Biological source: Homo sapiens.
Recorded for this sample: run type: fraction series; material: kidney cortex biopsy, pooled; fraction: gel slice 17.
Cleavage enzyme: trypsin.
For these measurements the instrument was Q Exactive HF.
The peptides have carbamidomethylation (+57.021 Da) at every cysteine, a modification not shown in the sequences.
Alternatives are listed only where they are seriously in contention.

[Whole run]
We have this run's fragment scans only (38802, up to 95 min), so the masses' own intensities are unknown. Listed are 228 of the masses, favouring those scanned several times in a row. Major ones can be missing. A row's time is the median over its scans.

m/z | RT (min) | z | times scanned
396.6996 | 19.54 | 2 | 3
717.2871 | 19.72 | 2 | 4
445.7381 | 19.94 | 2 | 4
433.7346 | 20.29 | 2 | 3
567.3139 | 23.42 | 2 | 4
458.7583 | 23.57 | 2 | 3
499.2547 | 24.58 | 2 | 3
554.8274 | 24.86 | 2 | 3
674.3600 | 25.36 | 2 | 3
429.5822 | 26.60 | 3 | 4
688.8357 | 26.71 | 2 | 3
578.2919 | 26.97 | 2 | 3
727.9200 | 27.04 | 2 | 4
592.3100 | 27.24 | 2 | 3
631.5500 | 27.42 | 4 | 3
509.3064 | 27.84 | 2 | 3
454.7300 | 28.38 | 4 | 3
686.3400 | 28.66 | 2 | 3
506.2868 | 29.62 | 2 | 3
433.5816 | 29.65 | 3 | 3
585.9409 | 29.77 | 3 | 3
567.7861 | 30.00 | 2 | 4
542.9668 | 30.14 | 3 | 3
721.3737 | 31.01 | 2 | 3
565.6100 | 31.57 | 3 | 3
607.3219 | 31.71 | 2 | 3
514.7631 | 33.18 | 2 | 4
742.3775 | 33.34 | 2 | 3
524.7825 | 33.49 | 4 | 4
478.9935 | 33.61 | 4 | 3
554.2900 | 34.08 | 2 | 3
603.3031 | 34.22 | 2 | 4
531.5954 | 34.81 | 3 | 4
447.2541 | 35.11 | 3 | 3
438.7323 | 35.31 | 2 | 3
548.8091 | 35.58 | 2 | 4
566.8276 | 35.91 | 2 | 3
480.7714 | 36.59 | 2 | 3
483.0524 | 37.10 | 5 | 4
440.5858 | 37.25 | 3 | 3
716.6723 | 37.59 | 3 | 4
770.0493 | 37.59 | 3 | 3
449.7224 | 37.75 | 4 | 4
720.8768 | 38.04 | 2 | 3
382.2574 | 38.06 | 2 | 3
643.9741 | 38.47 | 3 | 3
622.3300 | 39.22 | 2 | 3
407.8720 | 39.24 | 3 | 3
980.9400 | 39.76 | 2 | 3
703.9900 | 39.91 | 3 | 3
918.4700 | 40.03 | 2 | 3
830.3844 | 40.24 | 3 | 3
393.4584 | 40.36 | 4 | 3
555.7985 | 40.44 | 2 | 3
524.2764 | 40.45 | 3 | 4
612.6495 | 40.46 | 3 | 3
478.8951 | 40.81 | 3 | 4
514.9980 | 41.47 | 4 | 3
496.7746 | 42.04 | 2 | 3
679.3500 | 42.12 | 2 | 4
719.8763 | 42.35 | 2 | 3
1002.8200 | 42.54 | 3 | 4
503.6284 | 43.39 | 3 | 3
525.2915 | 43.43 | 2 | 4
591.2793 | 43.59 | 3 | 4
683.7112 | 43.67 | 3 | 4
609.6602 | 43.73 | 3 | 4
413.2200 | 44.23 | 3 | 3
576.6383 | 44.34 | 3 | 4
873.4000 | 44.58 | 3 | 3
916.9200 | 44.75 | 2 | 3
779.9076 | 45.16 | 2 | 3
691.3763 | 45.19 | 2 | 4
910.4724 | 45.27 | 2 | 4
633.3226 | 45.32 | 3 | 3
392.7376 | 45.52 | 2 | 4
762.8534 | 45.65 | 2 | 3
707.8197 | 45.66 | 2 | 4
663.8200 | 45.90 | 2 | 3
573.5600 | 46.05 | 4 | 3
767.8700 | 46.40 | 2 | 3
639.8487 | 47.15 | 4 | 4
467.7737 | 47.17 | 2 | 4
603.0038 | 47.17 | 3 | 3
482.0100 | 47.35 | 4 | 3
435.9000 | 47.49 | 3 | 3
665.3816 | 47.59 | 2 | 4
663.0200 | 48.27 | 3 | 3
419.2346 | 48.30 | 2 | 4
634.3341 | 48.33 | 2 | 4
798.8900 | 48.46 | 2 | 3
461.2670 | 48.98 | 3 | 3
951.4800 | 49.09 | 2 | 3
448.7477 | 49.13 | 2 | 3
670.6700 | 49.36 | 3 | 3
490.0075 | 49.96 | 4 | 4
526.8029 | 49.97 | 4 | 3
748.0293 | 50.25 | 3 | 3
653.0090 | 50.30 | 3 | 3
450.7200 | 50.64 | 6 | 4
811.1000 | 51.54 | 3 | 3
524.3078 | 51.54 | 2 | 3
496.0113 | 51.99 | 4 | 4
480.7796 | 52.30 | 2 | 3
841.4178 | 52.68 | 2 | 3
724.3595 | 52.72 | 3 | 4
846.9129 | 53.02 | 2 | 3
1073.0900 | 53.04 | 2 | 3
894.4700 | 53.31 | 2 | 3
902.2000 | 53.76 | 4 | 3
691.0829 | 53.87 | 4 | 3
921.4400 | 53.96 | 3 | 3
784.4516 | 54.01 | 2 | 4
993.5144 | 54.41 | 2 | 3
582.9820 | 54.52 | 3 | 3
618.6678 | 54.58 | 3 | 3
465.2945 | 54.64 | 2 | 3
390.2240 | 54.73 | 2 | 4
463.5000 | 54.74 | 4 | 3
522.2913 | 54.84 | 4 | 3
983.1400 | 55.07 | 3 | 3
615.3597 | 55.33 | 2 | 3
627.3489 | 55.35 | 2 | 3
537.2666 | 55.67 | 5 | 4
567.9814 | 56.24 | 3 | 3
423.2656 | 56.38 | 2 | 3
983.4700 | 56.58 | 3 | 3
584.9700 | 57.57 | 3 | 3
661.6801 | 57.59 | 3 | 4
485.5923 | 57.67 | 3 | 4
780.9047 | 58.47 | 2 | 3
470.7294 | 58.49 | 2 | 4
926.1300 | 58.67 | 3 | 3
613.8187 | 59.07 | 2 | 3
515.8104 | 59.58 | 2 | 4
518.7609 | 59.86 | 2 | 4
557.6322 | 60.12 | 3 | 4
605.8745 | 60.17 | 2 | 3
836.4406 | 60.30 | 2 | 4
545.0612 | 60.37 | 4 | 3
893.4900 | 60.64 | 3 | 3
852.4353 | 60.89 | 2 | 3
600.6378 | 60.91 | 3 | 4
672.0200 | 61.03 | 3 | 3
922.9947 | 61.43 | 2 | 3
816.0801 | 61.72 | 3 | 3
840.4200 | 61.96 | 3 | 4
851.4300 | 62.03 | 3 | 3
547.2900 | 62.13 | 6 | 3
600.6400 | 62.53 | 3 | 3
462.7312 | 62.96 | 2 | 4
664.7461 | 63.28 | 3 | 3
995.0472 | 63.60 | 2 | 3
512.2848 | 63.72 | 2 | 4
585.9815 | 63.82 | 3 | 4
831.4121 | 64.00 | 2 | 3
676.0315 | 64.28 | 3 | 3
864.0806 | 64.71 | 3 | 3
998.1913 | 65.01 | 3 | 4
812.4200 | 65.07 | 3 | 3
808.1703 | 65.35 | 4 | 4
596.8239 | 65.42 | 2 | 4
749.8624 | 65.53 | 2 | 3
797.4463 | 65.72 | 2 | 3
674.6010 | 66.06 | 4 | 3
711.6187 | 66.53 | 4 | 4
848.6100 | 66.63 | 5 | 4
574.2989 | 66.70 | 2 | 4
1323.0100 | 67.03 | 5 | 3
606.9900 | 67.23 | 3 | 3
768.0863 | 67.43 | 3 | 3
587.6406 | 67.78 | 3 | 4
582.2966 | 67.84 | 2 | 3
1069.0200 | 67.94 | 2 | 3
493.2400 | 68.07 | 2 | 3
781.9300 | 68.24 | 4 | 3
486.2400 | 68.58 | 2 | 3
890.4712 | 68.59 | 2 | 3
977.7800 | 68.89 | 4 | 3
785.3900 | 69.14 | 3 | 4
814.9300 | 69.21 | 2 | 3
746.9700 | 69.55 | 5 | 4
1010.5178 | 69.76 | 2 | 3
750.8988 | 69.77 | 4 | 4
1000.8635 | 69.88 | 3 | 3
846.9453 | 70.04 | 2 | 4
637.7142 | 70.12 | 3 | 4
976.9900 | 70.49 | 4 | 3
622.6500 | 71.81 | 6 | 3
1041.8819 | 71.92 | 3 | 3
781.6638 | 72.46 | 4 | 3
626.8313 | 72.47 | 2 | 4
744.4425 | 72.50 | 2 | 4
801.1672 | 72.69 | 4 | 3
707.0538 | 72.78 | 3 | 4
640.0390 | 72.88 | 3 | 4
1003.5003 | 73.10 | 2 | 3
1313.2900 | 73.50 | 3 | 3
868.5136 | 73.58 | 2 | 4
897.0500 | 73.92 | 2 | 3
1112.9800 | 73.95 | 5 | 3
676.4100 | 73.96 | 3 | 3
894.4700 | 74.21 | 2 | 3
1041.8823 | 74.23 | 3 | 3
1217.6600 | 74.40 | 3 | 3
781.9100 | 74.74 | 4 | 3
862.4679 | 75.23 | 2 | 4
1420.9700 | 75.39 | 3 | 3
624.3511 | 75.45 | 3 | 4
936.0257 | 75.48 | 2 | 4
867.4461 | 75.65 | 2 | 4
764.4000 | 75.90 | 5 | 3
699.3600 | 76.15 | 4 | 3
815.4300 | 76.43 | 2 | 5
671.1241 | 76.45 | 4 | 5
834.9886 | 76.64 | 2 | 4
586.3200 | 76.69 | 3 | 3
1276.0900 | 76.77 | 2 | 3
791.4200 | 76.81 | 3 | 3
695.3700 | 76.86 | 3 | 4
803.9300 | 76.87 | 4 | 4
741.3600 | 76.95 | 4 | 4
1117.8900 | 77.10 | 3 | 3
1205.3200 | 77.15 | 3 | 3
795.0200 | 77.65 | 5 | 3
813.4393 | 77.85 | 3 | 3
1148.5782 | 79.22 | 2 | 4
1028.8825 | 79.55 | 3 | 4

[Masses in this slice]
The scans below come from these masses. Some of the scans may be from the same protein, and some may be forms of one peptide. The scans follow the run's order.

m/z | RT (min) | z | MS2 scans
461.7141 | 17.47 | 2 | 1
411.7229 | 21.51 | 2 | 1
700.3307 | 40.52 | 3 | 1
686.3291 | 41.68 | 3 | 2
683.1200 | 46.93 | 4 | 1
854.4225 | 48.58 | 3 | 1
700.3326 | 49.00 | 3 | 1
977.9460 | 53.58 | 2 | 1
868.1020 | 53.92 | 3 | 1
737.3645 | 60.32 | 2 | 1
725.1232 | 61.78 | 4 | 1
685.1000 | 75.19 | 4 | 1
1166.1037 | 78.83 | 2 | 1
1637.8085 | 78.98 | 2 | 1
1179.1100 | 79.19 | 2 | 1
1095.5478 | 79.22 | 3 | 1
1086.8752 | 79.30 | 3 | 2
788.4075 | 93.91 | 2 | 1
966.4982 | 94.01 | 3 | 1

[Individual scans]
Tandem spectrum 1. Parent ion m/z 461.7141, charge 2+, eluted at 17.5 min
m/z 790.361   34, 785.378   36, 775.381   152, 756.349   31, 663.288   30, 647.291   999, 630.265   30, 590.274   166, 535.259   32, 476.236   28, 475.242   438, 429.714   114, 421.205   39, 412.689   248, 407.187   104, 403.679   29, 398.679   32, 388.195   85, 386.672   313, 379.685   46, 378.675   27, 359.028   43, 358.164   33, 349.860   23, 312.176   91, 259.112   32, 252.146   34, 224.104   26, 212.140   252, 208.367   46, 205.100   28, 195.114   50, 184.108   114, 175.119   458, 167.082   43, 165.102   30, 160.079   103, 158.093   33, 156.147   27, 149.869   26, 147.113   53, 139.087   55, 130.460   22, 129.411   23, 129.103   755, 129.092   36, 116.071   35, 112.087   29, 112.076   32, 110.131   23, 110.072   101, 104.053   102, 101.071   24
Peak labels:
104.053: imm(M)
110.072: imm(H)
112.087: imm(R-NH3)
158.093: y(1)-NH3
175.119: y(1)
212.140: b(2)-CH4SO
259.112: b(2)-NH3
312.176: y(2)
379.685: y(6)-NH3++
388.195: y(6)++
429.714: parent-CH4SO++
475.242: y(3)
590.274: y(4)
630.265: y(5)-NH3
647.291: y(5)
775.381: y(6)
Assignment: M(ox)KGDYHR - 99%

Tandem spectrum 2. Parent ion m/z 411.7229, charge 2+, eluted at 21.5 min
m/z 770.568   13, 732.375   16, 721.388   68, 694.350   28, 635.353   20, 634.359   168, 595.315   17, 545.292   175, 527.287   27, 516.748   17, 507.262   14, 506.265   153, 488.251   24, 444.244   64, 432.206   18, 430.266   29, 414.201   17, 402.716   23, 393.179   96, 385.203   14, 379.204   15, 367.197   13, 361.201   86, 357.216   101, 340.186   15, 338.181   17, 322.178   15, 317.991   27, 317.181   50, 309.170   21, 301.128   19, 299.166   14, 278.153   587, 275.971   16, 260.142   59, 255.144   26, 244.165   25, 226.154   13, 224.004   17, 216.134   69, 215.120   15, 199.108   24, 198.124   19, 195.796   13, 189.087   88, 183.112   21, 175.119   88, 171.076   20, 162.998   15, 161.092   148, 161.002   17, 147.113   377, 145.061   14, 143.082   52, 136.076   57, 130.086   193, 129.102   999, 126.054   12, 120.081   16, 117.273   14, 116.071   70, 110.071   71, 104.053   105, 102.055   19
Peak labels:
104.053: imm(M)
129.102: y(1)-H2O
130.086: y(1)-NH3
147.113: y(1)
161.092: a(2)
171.076: b(2)-H2O
189.087: b(2)
198.124: internal-SK-H2O
216.134: internal-SK
260.142: y(2)-H2O
278.153: y(2)
309.170: y(5)-NH3++
317.181: b(3)
357.216: internal-KID
361.201: y(6)++
393.179: y(3)
402.716: parent-H2O++
430.266: b(4)
444.244: internal-SKID
488.251: y(4)-H2O
506.265: y(4)
527.287: b(5)-H2O
545.292: b(5)
634.359: y(5)
721.388: y(6)
Assignment: TSKIDMK - 99%

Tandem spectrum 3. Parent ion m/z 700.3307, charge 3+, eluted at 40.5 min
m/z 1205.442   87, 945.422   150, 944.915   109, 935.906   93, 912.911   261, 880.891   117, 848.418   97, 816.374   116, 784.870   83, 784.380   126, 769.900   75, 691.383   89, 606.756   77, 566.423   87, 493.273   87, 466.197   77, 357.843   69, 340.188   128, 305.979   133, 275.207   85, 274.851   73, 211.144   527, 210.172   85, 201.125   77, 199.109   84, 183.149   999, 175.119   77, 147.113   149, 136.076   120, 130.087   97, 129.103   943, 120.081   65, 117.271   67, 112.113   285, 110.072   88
Peak labels:
112.113: a(1)
129.103: y(1)-H2O
130.087: y(1)-NH3
136.076: imm(Y)
147.113: y(1)
183.149: a(2)
211.144: b(2)
275.207: y(2)
340.188: b(3)
493.273: y(4)
784.380: y(13)-CH4SO++
816.374: y(13)++
912.911: b(15)++
935.906: y(15)-H2O++
944.915: y(15)++
945.422: y(15)++ isotope
Assignment: (+26)-LAEQAERYDEM(ox)VESMKK - 35%

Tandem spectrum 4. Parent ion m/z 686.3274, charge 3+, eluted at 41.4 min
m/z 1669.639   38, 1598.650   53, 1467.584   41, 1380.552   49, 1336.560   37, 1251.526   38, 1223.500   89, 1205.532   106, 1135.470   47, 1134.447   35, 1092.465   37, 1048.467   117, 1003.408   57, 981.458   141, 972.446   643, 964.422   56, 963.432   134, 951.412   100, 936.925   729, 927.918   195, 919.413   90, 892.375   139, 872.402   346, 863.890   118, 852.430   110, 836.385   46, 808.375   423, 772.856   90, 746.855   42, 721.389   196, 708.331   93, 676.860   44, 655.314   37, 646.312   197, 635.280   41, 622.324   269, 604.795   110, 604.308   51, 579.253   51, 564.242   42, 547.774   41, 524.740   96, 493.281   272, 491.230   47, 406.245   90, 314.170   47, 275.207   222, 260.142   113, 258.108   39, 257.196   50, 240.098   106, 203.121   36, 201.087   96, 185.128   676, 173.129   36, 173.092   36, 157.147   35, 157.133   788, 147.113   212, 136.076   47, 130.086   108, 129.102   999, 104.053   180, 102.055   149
Peak labels:
102.055: imm(E)
104.053: imm(M)
129.102: y(1)-H2O
130.086: y(1)-NH3
136.076: imm(Y)
147.113: y(1)
157.133: a(2)
173.092: internal-AE-CO
185.128: b(2)
201.087: internal-AE
240.098: internal-EQ-H2O
257.196: y(2)-H2O
258.108: internal-EQ
260.142: internal-MK
275.207: y(2)
314.170: b(3)
406.245: y(3)
493.281: y(4)
564.242: internal-ERYD
604.308: y(5)-H2O
622.324: y(5)
708.331: y(11)++
721.389: y(6)
772.856: y(12)++
808.375: y(13)++
852.430: y(7)
863.890: y(14)-NH3++
872.402: y(14)++
927.918: y(15)-H2O++
936.925: y(15)++
963.432: y(16)-H2O++
972.446: y(16)++
981.458: y(8)
1205.532: b(10)
1336.560: b(11)
Assignment: LAEQAERYDEMVESMKK - 99%

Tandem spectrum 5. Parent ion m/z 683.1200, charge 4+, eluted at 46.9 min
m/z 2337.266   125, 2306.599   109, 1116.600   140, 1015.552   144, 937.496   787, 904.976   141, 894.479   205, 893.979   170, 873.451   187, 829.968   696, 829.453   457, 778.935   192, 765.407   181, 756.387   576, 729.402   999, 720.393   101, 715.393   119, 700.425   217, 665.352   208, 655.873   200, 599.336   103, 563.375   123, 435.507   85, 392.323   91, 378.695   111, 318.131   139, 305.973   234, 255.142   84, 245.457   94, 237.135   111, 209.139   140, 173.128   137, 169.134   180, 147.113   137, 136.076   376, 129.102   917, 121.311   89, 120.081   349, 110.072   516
Peak labels:
110.072: imm(H)
120.081: imm(F)
129.102: y(1)-H2O
147.113: y(1)
318.131: internal-SET
378.695: b(8)++
563.375: y(4)
599.336: y(9)++
655.873: y(10)++
700.425: y(5)
720.393: y(11)-H2O++
729.402: y(11)++
756.387: b(8)
778.935: y(12)++
829.453: y(13)++
893.979: y(14)++
894.479: y(14)++ isotope
937.496: y(15)++
1015.552: y(17)++
1116.600: y(19)++
Assignment: N(deam)GKPVTTGVSETVFLPREDHLFRK with an M+1 precursor - 85%

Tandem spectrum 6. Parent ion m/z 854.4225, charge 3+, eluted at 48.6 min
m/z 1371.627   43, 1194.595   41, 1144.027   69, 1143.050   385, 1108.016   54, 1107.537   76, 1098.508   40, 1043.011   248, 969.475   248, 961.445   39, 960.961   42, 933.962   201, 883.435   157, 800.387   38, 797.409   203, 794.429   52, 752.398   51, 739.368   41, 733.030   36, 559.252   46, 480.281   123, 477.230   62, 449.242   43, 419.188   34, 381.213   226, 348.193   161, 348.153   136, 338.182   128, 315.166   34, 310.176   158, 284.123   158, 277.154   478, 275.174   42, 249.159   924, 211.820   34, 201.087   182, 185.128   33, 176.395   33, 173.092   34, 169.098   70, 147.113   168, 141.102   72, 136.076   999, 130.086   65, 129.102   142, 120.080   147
Peak labels:
120.080: imm(F)
129.102: y(1)-H2O
130.086: y(1)-NH3
136.076: imm(Y)
147.113: y(1)
173.092: internal-AT
185.128: internal-LA
201.087: internal-AE
249.159: a(2)
277.154: b(2)
310.176: y(2)
315.166: internal-NSL
348.153: internal-AEF
348.193: b(3)
381.213: y(3)
419.188: internal-AEFA
449.242: a(4)
477.230: b(4)
480.281: y(4)
794.429: y(7)
797.409: y(14)++
883.435: y(16)++
933.962: y(17)++
960.961: y(18)-NH3++
969.475: y(18)++
1043.011: y(19)++
1107.537: y(20)++
1143.050: y(21)++
1194.595: y(11)
Assignment: YLAEFATGN(deam)DRKEAAENSLVAYK - 98%

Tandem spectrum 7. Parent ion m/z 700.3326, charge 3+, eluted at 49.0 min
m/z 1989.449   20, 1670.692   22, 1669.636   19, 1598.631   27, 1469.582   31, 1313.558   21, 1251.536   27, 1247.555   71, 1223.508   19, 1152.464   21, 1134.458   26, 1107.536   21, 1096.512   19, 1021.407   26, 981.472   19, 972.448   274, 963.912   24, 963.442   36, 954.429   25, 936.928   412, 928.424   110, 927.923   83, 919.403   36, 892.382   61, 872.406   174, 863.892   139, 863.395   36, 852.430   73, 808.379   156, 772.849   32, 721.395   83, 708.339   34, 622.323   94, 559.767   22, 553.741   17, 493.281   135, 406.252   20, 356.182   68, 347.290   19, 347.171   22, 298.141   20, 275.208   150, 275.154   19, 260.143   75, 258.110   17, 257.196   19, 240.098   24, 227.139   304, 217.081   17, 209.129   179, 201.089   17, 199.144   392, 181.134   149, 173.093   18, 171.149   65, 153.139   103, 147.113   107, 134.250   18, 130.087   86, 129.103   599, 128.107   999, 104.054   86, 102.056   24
Compared with scan 4, this peptide measures about 42.02 Da heavier. Shared peaks include scan 4's y(6), y(7), y(8), y(11)++, y(13)++, y(14)++, y(15)++ and y(16)++. Shifted by that mass: that scan's b(2) to 227.139, b(3) to 356.182, b(10) to 1247.555.
Peak labels:
102.056: imm(E)
104.054: imm(M)
128.107: a(1)
129.103: y(1)-H2O
130.087: y(1)-NH3
147.113: y(1)
173.093: internal-AE-CO
199.144: a(2)
201.089: internal-AE
209.129: b(2)-H2O
217.081: internal-ES
227.139: b(2)
240.098: internal-EQ-H2O
257.196: y(2)-H2O
258.110: internal-EQ
260.143: internal-MK
275.208: y(2)
356.182: b(3)
406.252: y(3)
493.281: y(4)
559.767: b(9)++
622.323: y(5)
708.339: y(11)++
721.395: y(6)
808.379: y(13)++
852.430: y(7)
863.395: y(14)-H2O++
863.892: y(14)-NH3++
872.406: y(14)++
927.923: y(15)-H2O++
928.424: y(15)-NH3++
936.928: y(15)++
963.442: y(16)-H2O++
972.448: y(16)++
981.472: y(8)
1096.512: y(9)
1247.555: b(10)
Assignment: (ac)-LAEQAERYDEMVESMKK - 85%

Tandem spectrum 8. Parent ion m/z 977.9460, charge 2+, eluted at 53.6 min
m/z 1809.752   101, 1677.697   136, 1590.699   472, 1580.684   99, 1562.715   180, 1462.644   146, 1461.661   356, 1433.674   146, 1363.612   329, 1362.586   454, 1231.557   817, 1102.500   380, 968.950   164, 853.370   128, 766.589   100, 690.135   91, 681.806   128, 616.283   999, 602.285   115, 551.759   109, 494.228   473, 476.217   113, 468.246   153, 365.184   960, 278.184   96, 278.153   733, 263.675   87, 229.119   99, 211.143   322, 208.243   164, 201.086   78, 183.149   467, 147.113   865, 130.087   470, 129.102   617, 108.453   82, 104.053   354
Peak labels:
104.053: imm(M)
129.102: y(1)-H2O
130.087: y(1)-NH3
147.113: y(1)
183.149: a(2)
201.086: internal-AE
211.143: b(2)
229.119: internal-VE
278.153: y(2)
365.184: y(3)
468.246: b(4)
476.217: y(4)-H2O
494.228: y(4)
551.759: b(9)++
616.283: b(10)++
681.806: b(11)++
853.370: y(7)
968.950: parent-H2O++
1102.500: b(9)
1231.557: b(10)
1362.586: b(11)
1433.674: a(12)
1461.661: b(12)
1562.715: a(13)
1590.699: b(13)
Assignment: (+26)-LAEQAERYDEMVESMK - 80%

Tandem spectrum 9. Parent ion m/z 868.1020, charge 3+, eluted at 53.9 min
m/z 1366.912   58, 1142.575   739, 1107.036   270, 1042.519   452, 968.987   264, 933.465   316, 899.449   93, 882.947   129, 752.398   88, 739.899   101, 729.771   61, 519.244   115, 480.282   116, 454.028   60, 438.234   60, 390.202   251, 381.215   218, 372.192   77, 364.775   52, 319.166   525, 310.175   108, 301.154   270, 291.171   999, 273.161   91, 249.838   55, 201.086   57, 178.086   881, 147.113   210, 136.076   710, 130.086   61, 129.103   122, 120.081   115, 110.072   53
Against scan 6, the neutral mass is about 41.04 Da heavier. Shared peaks include scan 6's y(1), y(2), y(3) and y(4).
Peak labels:
120.081: imm(F)
129.103: y(1)-H2O
130.086: y(1)-NH3
136.076: imm(Y)
147.113: y(1)
178.086: a(1)
201.086: internal-AE
291.171: a(2)
301.154: b(2)-H2O
310.175: y(2)
319.166: b(2)
372.192: b(3)-H2O
381.215: y(3)
390.202: b(3)
480.282: y(4)
519.244: b(4)
739.899: y(13)++
882.947: y(16)++
933.465: y(17)++
968.987: y(18)++
1042.519: y(19)++
1107.036: y(20)++
1142.575: y(21)++
Assignment: (ac)-YLAEFATGNDRKEAAENSLVAYK - 80%

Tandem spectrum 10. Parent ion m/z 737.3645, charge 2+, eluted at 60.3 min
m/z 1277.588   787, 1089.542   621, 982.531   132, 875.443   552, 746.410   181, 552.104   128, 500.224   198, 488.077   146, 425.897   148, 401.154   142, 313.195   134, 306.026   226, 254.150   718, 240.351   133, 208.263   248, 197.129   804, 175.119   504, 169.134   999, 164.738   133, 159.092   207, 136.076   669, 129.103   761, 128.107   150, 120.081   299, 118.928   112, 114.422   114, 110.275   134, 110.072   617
Peak labels:
169.134: a(2)
175.119: y(1)
197.129: b(2)
254.150: b(3)
500.224: b(5)
746.410: y(6)
875.443: y(7)
1089.542: y(9)
1277.588: y(11)
Assignment: (+26)-VAGMDVELTVEER - 85%

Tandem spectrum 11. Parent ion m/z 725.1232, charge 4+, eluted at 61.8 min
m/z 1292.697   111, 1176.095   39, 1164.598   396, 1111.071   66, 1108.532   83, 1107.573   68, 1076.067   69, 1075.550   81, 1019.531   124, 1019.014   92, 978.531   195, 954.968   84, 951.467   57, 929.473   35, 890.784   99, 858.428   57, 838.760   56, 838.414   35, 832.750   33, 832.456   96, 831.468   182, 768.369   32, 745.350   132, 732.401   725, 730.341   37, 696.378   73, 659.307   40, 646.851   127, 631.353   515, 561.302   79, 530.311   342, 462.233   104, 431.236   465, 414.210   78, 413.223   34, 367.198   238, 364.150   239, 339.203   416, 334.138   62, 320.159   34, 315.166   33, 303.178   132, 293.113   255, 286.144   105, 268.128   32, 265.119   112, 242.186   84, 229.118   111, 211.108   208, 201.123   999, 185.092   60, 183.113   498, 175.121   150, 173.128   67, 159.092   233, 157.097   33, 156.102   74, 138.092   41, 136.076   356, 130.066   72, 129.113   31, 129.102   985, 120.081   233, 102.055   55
Peak labels:
102.055: a(1)
120.081: imm(F)
129.102: internal-VG-CO
129.113: imm(R)
136.076: imm(Y)
157.097: internal-VG
159.092: imm(W)
175.121: y(1)
201.123: a(2)
211.108: b(2)-H2O
229.118: b(2)
242.186: internal-LK
265.119: internal-YE-CO
268.128: b(3)-H2O
286.144: b(3)
293.113: internal-YE
303.178: y(2)
315.166: internal-KGE
320.159: internal-GVY
334.138: internal-GEF
364.150: internal-YEA
367.198: b(4)-H2O
413.223: y(3)-H2O
414.210: y(3)-NH3
431.236: y(3)
462.233: internal-KGEF
530.311: y(4)
631.353: y(5)
646.851: y(11)++
659.307: b(6)-H2O
730.341: b(7)-H2O
732.401: y(6)
831.468: y(7)
838.414: y(21)+++
858.428: b(15)-H2O++
951.467: b(17)-H2O++
954.968: y(16)++
978.531: y(8)
1019.014: y(17)++
1075.550: y(18)++
1107.573: y(9)
1111.071: y(19)++
1164.598: y(10)
1176.095: b(21)-NH3++
1292.697: y(11)
Assignment: EVGVYEALKDDSWLKGEFVTTVQQR - 99%

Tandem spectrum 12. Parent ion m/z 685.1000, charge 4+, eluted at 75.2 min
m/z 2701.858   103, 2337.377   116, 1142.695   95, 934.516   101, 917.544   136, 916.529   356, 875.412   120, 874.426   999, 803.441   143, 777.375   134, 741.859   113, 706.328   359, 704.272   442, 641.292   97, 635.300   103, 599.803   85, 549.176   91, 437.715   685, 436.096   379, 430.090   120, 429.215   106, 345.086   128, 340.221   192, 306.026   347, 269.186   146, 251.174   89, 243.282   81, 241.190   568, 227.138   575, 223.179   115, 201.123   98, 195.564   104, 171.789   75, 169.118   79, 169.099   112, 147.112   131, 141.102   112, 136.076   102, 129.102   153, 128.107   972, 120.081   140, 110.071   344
Peak labels:
110.071: imm(H)
128.107: a(1)
129.102: y(1)-H2O
147.112: y(1)
241.190: a(2)
251.174: b(2)-H2O
269.186: b(2)
429.215: b(3)
436.096: internal-CCD
437.715: y(9)++
549.176: internal-ICCD
635.300: y(6)
704.272: b(5)
706.328: y(7)
741.859: b(12)-H2O++
777.375: y(8)
874.426: y(9)
Assignment: (ac)-LICCDILDVLDKHLIPAANTGESK - 40%

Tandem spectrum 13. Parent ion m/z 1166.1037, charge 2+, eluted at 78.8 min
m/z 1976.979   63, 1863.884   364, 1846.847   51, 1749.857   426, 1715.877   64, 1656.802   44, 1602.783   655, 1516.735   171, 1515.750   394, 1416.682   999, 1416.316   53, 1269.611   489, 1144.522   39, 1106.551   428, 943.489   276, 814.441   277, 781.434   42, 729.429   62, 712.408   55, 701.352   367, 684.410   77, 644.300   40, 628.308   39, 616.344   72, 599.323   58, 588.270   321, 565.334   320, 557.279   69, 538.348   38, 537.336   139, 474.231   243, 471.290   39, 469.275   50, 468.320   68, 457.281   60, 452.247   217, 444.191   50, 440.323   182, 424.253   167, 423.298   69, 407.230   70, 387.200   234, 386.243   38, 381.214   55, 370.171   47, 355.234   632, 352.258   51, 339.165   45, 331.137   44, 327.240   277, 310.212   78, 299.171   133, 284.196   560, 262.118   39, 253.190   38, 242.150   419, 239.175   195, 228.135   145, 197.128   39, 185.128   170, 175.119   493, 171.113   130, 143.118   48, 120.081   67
Peak labels:
120.081: imm(F)
143.118: a(2)
171.113: b(2)
175.119: y(1)
185.128: internal-LA
228.135: internal-LN
242.150: internal-GLA
262.118: internal-NF
284.196: b(3)
299.171: internal-ALN
327.240: a(4)
355.234: b(4)
370.171: y(3)-NH3
387.200: y(3)
440.323: a(5)
468.320: b(5)
474.231: y(4)
565.334: b(6)-NH3
588.270: y(5)
701.352: y(6)
712.408: b(7)-NH3
729.429: b(7)
814.441: y(7)
943.489: y(8)
1106.551: y(9)
1269.611: y(10)
1416.682: y(11)
1515.750: y(12)
1602.783: y(13)
1749.857: y(14)
1846.847: y(15)-NH3
1863.884: y(15)
1976.979: y(16)
Assignment: LGLALNFSVFYYEILNSPDR - 99%

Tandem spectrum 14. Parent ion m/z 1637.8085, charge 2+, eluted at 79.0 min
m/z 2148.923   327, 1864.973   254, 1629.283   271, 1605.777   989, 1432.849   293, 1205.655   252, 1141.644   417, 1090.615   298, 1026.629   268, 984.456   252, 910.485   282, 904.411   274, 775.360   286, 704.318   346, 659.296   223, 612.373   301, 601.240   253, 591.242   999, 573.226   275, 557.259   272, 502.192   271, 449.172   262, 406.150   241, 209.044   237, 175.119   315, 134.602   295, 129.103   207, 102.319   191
Peak labels:
175.119: y(1)
502.192: b(5)-H2O
573.226: b(6)-H2O
591.242: b(6)
704.318: b(7)
775.360: b(8)
904.411: b(9)
1026.629: y(9)-CH4SO
1090.615: y(9)
1205.655: y(10)
1629.283: parent-NH3++
1864.973: y(16)-CH4SO
Assignment: AAFDDAIAELDTLSEESYKDSTLIM(ox)QLLR - 90%

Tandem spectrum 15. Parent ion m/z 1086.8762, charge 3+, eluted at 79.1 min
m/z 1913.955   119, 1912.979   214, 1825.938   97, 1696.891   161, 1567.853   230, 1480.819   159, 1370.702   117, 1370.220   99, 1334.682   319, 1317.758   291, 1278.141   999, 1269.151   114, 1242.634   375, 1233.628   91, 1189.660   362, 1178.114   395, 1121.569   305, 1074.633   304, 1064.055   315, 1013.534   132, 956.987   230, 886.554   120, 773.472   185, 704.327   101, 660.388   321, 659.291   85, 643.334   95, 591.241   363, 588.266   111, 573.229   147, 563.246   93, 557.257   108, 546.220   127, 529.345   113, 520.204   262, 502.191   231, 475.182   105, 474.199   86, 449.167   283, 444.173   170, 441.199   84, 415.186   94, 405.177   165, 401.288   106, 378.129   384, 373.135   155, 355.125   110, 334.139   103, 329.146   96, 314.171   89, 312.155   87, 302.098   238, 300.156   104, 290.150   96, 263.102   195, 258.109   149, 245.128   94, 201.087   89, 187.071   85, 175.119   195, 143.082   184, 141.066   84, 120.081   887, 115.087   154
Relative to scan 14, this peptide measures about 16.00 Da lighter. The peaks in common include scan 14's b(6), b(7) and y(1). Shifted by that mass: that scan's y(9) to 1074.633, y(10) to 1189.660.
Peak labels:
115.087: a(2)
120.081: imm(F)
143.082: b(2)
175.119: y(1)
187.071: internal-DA
201.087: internal-AE
263.102: internal-FD
290.150: b(3)
300.156: internal-DAI
302.098: internal-DDA
314.171: internal-IAE
334.139: internal-AFD
378.129: internal-FDD
401.288: y(3)
405.177: b(4)
415.186: internal-DDAI
449.167: internal-AFDD
502.191: b(5)-H2O
520.204: b(5)
529.345: y(4)
563.246: a(6)
573.229: b(6)-H2O
591.241: b(6)
660.388: y(5)
704.327: b(7)
773.472: y(6)
886.554: y(7)
956.987: y(16)++
1013.534: y(17)++
1064.055: y(18)++
1074.633: y(9)
1121.569: y(19)++
1178.114: y(20)++
1189.660: y(10)
1233.628: y(21)-H2O++
1242.634: y(21)++
1269.151: y(22)-H2O++
1278.141: y(22)++
1317.758: y(11)
1334.682: y(23)++
1370.220: y(24)++
1480.819: y(12)
1567.853: y(13)
1696.891: y(14)
1825.938: y(15)
1912.979: y(16)
Assignment: AAFDDAIAELDTLSEESYKDSTLIMQLLR - 99%

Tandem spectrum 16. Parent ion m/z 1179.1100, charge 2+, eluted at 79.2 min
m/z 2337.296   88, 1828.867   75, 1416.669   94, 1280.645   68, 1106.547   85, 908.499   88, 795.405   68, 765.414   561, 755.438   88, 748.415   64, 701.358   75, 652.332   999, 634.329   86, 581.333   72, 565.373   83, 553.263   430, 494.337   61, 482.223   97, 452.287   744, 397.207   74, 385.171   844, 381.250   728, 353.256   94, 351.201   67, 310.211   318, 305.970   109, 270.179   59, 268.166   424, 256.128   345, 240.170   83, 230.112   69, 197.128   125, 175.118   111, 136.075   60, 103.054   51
Peak labels:
136.075: imm(Y)
175.118: y(1)
197.128: b(2)
310.211: b(3)
353.256: a(4)
381.250: b(4)
494.337: b(5)
701.358: y(6)
755.438: b(7)
1106.547: y(9)
1416.669: y(11)
Assignment: (+26)-LGLALNFSVFYYEILNSPDR - 40%

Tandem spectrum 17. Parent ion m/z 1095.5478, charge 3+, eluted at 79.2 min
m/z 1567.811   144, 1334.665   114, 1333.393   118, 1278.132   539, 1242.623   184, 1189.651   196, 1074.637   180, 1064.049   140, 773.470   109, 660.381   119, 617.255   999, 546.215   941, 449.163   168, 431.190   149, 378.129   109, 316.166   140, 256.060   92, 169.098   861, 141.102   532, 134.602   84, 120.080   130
Peak labels:
120.080: imm(F)
141.102: a(2)
169.098: b(2)
316.166: b(3)
378.129: internal-FDD
431.190: b(4)
449.163: internal-AFDD
546.215: b(5)
617.255: b(6)
660.381: y(5)
773.470: y(6)
1064.049: y(18)++
1074.637: y(9)
1189.651: y(10)
1242.623: y(21)++
1278.132: y(22)++
1334.665: y(23)++
Assignment: (+26)-AAFDDAIAELDTLSEESYKDSTLIMQLLR - 40%

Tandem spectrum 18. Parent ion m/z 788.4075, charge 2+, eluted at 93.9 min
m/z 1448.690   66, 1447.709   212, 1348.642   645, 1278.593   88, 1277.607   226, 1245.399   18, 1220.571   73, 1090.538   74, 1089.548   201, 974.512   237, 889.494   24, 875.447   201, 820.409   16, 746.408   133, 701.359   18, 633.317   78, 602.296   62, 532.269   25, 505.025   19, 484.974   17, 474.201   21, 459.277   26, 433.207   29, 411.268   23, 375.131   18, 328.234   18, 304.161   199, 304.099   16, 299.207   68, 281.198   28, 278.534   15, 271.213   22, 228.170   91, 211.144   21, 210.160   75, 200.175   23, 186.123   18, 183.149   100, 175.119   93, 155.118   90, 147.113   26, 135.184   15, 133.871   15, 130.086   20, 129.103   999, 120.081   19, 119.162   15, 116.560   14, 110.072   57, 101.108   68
Compared with scan 10, the neutral mass is about 102.09 Da heavier. Recurring here: scan 10's y(1), y(6), y(7), y(9) and y(11). Shifted by that mass: scan 10's b(2) to 299.207 (b(3) here), b(5) to 602.296 (b(6) here).
Peak labels:
101.108: a(1)
175.119: y(1)
200.175: a(2)
210.160: b(2)-H2O
211.144: b(2)-NH3
228.170: b(2)
271.213: a(3)
281.198: b(3)-H2O
299.207: b(3)
304.161: y(2)
375.131: internal-AGMD
433.207: y(3)
532.269: y(4)
602.296: b(6)
633.317: y(5)
701.359: b(7)
746.408: y(6)
875.447: y(7)
974.512: y(8)
1089.548: y(9)
1220.571: y(10)
1277.607: y(11)
1348.642: y(12)
1447.709: y(13)
Assignment: KVAGMDVELTVEER - 99%

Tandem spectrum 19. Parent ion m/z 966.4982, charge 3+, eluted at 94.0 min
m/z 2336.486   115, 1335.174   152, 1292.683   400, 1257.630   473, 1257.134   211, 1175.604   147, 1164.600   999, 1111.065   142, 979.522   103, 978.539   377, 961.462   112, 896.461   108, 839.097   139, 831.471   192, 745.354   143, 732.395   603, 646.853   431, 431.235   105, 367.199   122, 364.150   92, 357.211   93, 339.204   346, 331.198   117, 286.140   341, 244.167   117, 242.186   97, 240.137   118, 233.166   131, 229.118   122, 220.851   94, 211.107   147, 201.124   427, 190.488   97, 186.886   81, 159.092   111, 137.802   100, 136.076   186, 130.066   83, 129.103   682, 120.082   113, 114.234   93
Same neutral mass as scan 11, at another charge, but 32 min later. Recurring here: scan 11's y(3), y(6), y(7), y(8), y(10), y(11), y(11)++ and y(19)++.
Peak labels:
120.082: imm(F)
136.076: imm(Y)
159.092: imm(W)
201.124: a(2)
211.107: b(2)-H2O
229.118: b(2)
242.186: internal-LK
286.140: b(3)
357.211: internal-LKD
364.150: internal-YEA
367.199: b(4)-H2O
431.235: y(3)
646.853: y(11)++
732.395: y(6)
831.471: y(7)
978.539: y(8)
1111.065: y(19)++
1164.600: y(10)
1175.604: y(20)++
1257.134: y(21)++
1257.630: y(21)++ isotope
1292.683: y(11)
1335.174: y(23)++
Assignment: EVGVYEALKDDSWLKGEFVTTVQQR - 90%

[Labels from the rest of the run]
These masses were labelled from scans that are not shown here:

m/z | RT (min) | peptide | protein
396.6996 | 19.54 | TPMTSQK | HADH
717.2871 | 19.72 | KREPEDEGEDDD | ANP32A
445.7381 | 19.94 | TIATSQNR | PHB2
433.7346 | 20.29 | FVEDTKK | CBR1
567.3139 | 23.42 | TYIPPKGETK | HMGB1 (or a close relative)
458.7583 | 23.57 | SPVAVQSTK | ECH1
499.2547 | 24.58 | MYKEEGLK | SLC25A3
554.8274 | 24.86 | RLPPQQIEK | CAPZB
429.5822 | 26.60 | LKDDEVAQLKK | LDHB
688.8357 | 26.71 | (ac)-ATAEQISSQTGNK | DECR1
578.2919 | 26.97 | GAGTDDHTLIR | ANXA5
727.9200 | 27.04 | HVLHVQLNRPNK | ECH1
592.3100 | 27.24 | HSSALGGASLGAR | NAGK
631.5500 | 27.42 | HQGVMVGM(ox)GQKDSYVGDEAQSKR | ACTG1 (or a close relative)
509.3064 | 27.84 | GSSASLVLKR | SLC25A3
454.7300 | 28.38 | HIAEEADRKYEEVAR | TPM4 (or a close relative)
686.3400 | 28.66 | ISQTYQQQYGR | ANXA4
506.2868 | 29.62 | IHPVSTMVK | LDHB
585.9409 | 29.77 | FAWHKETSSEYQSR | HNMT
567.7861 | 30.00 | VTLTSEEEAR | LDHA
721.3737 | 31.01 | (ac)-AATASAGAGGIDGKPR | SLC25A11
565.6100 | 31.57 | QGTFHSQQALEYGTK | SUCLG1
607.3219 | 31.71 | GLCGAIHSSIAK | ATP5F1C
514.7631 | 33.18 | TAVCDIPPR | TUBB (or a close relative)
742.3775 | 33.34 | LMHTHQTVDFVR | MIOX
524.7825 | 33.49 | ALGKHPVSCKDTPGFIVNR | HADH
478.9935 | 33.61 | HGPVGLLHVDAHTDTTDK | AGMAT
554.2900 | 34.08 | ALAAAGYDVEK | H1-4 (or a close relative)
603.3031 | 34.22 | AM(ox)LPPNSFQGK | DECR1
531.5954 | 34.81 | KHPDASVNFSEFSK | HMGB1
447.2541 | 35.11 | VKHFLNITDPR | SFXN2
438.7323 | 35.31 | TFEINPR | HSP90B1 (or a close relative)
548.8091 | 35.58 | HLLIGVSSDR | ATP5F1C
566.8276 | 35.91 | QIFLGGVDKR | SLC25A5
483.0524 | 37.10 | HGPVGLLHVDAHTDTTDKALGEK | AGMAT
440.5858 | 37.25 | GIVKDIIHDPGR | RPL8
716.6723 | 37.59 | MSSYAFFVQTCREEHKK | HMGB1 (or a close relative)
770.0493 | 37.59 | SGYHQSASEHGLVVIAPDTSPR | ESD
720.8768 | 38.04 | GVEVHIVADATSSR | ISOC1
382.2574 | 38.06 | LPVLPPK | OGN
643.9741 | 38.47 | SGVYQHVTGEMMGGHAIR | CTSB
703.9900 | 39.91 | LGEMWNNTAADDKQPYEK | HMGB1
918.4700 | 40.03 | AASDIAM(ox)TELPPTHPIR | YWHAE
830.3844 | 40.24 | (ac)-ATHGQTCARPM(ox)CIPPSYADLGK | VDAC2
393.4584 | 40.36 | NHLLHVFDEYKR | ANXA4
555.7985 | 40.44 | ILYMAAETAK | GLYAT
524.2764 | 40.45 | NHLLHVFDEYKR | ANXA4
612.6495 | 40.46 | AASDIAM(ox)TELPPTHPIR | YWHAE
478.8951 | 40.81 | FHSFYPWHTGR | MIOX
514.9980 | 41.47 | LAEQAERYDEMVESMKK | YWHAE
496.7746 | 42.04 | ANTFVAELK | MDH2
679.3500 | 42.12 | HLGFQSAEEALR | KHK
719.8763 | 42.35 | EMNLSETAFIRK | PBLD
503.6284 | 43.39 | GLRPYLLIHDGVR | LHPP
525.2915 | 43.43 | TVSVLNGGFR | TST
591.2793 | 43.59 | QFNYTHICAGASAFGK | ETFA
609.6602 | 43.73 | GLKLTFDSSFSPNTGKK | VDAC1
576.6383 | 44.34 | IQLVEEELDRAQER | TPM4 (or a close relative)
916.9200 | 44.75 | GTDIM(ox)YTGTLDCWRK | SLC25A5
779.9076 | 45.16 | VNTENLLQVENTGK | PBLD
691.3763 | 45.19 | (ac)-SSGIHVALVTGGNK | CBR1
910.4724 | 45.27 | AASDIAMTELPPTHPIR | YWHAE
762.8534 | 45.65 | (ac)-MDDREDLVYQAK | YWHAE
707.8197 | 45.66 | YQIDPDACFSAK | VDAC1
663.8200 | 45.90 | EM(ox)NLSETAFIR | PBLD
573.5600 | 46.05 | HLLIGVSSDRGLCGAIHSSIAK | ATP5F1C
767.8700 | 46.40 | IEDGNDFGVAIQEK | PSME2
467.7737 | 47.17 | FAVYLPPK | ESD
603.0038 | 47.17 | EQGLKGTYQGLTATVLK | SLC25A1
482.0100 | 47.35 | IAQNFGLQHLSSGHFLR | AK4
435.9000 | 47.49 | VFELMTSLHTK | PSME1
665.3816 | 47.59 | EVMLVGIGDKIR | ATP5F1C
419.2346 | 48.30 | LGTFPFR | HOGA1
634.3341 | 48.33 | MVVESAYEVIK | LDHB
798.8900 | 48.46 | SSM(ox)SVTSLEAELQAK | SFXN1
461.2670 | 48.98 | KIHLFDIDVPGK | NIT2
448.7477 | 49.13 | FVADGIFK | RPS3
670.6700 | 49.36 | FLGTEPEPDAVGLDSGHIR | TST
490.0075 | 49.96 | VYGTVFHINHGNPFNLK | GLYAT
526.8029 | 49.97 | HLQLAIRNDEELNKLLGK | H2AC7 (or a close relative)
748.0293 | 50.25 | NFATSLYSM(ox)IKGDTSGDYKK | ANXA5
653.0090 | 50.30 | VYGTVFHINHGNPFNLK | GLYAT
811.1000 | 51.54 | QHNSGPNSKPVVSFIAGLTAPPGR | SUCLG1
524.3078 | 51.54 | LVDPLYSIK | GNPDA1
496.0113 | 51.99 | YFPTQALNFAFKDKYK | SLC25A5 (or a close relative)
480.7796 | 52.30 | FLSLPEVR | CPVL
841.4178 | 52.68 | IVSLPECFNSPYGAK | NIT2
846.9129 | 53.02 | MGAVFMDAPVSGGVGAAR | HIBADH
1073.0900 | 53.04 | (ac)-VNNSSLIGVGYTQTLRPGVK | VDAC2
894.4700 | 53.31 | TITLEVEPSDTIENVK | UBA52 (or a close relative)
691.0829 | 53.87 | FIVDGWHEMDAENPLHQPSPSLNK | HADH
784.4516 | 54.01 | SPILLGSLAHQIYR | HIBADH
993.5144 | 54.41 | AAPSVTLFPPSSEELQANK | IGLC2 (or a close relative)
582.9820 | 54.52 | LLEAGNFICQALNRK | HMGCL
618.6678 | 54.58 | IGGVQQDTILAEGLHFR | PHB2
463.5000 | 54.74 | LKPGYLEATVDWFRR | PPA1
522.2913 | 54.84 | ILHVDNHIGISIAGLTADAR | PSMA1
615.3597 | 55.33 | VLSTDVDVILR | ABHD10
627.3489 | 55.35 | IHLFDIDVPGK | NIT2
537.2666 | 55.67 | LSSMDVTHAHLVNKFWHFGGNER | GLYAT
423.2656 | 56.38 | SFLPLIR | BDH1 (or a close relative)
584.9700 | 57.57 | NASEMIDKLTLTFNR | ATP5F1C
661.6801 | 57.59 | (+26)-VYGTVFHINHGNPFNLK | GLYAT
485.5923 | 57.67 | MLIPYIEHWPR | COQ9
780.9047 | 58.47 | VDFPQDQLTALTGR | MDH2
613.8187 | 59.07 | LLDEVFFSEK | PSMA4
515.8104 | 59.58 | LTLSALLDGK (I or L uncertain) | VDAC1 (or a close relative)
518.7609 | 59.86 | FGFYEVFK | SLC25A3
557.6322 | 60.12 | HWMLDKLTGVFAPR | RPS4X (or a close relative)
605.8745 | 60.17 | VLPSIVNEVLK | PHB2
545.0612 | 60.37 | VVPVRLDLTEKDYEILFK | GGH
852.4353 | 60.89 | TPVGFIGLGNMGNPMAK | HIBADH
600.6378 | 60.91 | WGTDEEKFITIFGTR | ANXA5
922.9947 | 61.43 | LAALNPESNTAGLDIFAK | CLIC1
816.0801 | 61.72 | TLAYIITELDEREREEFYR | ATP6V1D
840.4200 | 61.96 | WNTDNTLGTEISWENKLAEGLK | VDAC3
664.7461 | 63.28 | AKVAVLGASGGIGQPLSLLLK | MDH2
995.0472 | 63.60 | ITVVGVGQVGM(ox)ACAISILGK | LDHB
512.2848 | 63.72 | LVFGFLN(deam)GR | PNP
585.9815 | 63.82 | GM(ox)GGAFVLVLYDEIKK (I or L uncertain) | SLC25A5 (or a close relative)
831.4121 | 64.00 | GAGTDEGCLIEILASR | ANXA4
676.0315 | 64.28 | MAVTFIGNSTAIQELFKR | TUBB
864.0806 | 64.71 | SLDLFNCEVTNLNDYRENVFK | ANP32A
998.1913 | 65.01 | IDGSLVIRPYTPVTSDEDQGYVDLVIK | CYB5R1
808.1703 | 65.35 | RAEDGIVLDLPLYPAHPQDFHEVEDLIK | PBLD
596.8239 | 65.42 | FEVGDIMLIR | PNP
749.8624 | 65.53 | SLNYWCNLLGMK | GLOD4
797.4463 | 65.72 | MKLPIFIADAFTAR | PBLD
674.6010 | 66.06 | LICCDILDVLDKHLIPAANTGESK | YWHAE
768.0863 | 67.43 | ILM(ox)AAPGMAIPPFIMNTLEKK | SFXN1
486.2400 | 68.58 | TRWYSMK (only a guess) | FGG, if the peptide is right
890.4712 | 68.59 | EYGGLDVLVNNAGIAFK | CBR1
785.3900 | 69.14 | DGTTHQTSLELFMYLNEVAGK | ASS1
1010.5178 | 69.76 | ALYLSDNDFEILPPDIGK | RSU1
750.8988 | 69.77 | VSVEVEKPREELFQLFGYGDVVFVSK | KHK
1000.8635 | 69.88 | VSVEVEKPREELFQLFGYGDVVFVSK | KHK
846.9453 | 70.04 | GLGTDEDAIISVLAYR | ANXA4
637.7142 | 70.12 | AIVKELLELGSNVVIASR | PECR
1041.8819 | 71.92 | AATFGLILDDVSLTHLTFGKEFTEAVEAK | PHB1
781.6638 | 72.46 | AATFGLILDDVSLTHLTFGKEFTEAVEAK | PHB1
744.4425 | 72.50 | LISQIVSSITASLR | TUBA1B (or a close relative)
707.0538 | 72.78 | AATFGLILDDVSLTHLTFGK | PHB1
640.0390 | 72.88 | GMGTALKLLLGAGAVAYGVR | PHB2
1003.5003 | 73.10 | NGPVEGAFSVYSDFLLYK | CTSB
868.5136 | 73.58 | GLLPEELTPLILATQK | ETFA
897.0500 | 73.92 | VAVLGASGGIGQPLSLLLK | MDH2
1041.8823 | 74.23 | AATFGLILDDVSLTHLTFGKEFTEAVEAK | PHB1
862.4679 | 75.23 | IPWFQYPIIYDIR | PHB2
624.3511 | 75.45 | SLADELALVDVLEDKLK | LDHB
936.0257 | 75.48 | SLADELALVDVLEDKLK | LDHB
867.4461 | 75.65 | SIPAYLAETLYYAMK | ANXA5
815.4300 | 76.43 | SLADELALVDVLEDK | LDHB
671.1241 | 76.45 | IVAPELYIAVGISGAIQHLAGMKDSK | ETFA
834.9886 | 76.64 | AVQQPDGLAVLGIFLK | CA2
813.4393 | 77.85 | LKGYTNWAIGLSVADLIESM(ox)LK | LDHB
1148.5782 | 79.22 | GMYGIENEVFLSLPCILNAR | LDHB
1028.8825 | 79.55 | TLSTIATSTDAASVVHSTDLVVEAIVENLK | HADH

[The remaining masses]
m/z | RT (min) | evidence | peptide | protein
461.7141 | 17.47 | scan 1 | M(ox)KGDYHR | YWHAE
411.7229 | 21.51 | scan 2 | TSKIDMK | CYRIB (or a close relative)
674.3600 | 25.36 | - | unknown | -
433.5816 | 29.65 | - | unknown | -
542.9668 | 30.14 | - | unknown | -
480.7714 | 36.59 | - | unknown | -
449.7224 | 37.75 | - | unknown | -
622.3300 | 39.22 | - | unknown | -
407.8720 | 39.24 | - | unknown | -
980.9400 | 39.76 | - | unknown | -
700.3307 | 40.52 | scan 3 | (+26)-LAEQAERYDEM(ox)VESMKK (only a guess) | YWHAE, if the peptide is right
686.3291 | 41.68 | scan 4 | LAEQAERYDEMVESMKK | YWHAE
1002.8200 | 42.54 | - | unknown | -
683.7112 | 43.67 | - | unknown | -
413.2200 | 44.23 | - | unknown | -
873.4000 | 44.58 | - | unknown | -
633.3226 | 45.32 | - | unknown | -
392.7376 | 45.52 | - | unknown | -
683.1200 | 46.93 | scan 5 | N(deam)GKPVTTGVSETVFLPREDHLFRK with an M+1 precursor | HLA-DRA
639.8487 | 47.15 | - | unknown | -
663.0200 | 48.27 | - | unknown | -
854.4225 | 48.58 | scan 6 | YLAEFATGN(deam)DRKEAAENSLVAYK | YWHAE
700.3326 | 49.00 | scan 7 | (ac)-LAEQAERYDEMVESMKK | YWHAE
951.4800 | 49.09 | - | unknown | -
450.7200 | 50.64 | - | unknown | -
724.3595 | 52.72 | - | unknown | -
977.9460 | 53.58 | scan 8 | (+26)-LAEQAERYDEMVESMK (uncertain) | YWHAE, if the peptide is right
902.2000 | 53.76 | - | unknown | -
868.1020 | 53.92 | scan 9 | (ac)-YLAEFATGNDRKEAAENSLVAYK (uncertain) | YWHAE, if the peptide is right
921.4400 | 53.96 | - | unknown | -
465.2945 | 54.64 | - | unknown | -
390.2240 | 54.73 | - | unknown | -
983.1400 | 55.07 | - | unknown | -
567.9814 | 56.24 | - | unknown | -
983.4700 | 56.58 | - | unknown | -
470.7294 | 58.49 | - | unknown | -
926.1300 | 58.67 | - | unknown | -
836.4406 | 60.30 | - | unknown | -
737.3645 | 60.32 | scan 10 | (+26)-VAGMDVELTVEER | YWHAE
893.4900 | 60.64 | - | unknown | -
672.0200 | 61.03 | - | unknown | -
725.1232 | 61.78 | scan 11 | EVGVYEALKDDSWLKGEFVTTVQQR | MDH1
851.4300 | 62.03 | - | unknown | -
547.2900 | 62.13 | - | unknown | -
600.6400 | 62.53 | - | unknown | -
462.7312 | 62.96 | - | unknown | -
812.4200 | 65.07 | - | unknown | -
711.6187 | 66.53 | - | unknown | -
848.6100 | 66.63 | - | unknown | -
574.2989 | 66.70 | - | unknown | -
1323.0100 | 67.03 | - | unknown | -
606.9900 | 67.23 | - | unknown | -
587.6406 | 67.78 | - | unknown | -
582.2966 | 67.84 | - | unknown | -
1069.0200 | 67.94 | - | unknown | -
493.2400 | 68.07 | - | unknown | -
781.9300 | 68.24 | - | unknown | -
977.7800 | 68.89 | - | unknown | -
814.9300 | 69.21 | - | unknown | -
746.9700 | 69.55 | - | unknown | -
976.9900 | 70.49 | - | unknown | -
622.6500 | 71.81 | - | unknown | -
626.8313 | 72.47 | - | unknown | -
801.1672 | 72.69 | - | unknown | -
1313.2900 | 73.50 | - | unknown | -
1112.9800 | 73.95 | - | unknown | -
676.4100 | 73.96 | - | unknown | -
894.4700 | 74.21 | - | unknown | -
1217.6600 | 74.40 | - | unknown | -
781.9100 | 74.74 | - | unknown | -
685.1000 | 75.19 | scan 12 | (ac)-LICCDILDVLDKHLIPAANTGESK (only a guess) | YWHAE, if the peptide is right
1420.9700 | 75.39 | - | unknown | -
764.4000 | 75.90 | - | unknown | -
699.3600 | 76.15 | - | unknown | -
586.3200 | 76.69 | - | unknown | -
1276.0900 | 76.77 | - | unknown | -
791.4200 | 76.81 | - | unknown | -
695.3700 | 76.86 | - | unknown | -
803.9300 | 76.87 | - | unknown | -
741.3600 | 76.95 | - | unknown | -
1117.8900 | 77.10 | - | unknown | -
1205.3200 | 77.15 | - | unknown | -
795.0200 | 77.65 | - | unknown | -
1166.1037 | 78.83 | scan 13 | LGLALNFSVFYYEILNSPDR | YWHAE
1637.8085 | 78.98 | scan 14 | AAFDDAIAELDTLSEESYKDSTLIM(ox)QLLR | YWHAE
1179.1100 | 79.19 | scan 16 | (+26)-LGLALNFSVFYYEILNSPDR (only a guess) | YWHAE, if the peptide is right
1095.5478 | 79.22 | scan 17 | (+26)-AAFDDAIAELDTLSEESYKDSTLIMQLLR (only a guess) | YWHAE, if the peptide is right
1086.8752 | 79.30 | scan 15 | AAFDDAIAELDTLSEESYKDSTLIMQLLR | YWHAE
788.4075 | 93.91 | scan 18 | KVAGMDVELTVEER | YWHAE
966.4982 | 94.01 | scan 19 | EVGVYEALKDDSWLKGEFVTTVQQR | MDH1

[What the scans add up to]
- Scans 1, 4, 6, 7, 10, 13, 14, 15 and 18: 7 peptides of 14-3-3 protein epsilon (YWHAE, P62258). These scans cover residues 13-42, 124-153, 171-190 and 197-225 of its 255 residues. Scans 3, 8, 9, 12, 16 and 17 may belong here too.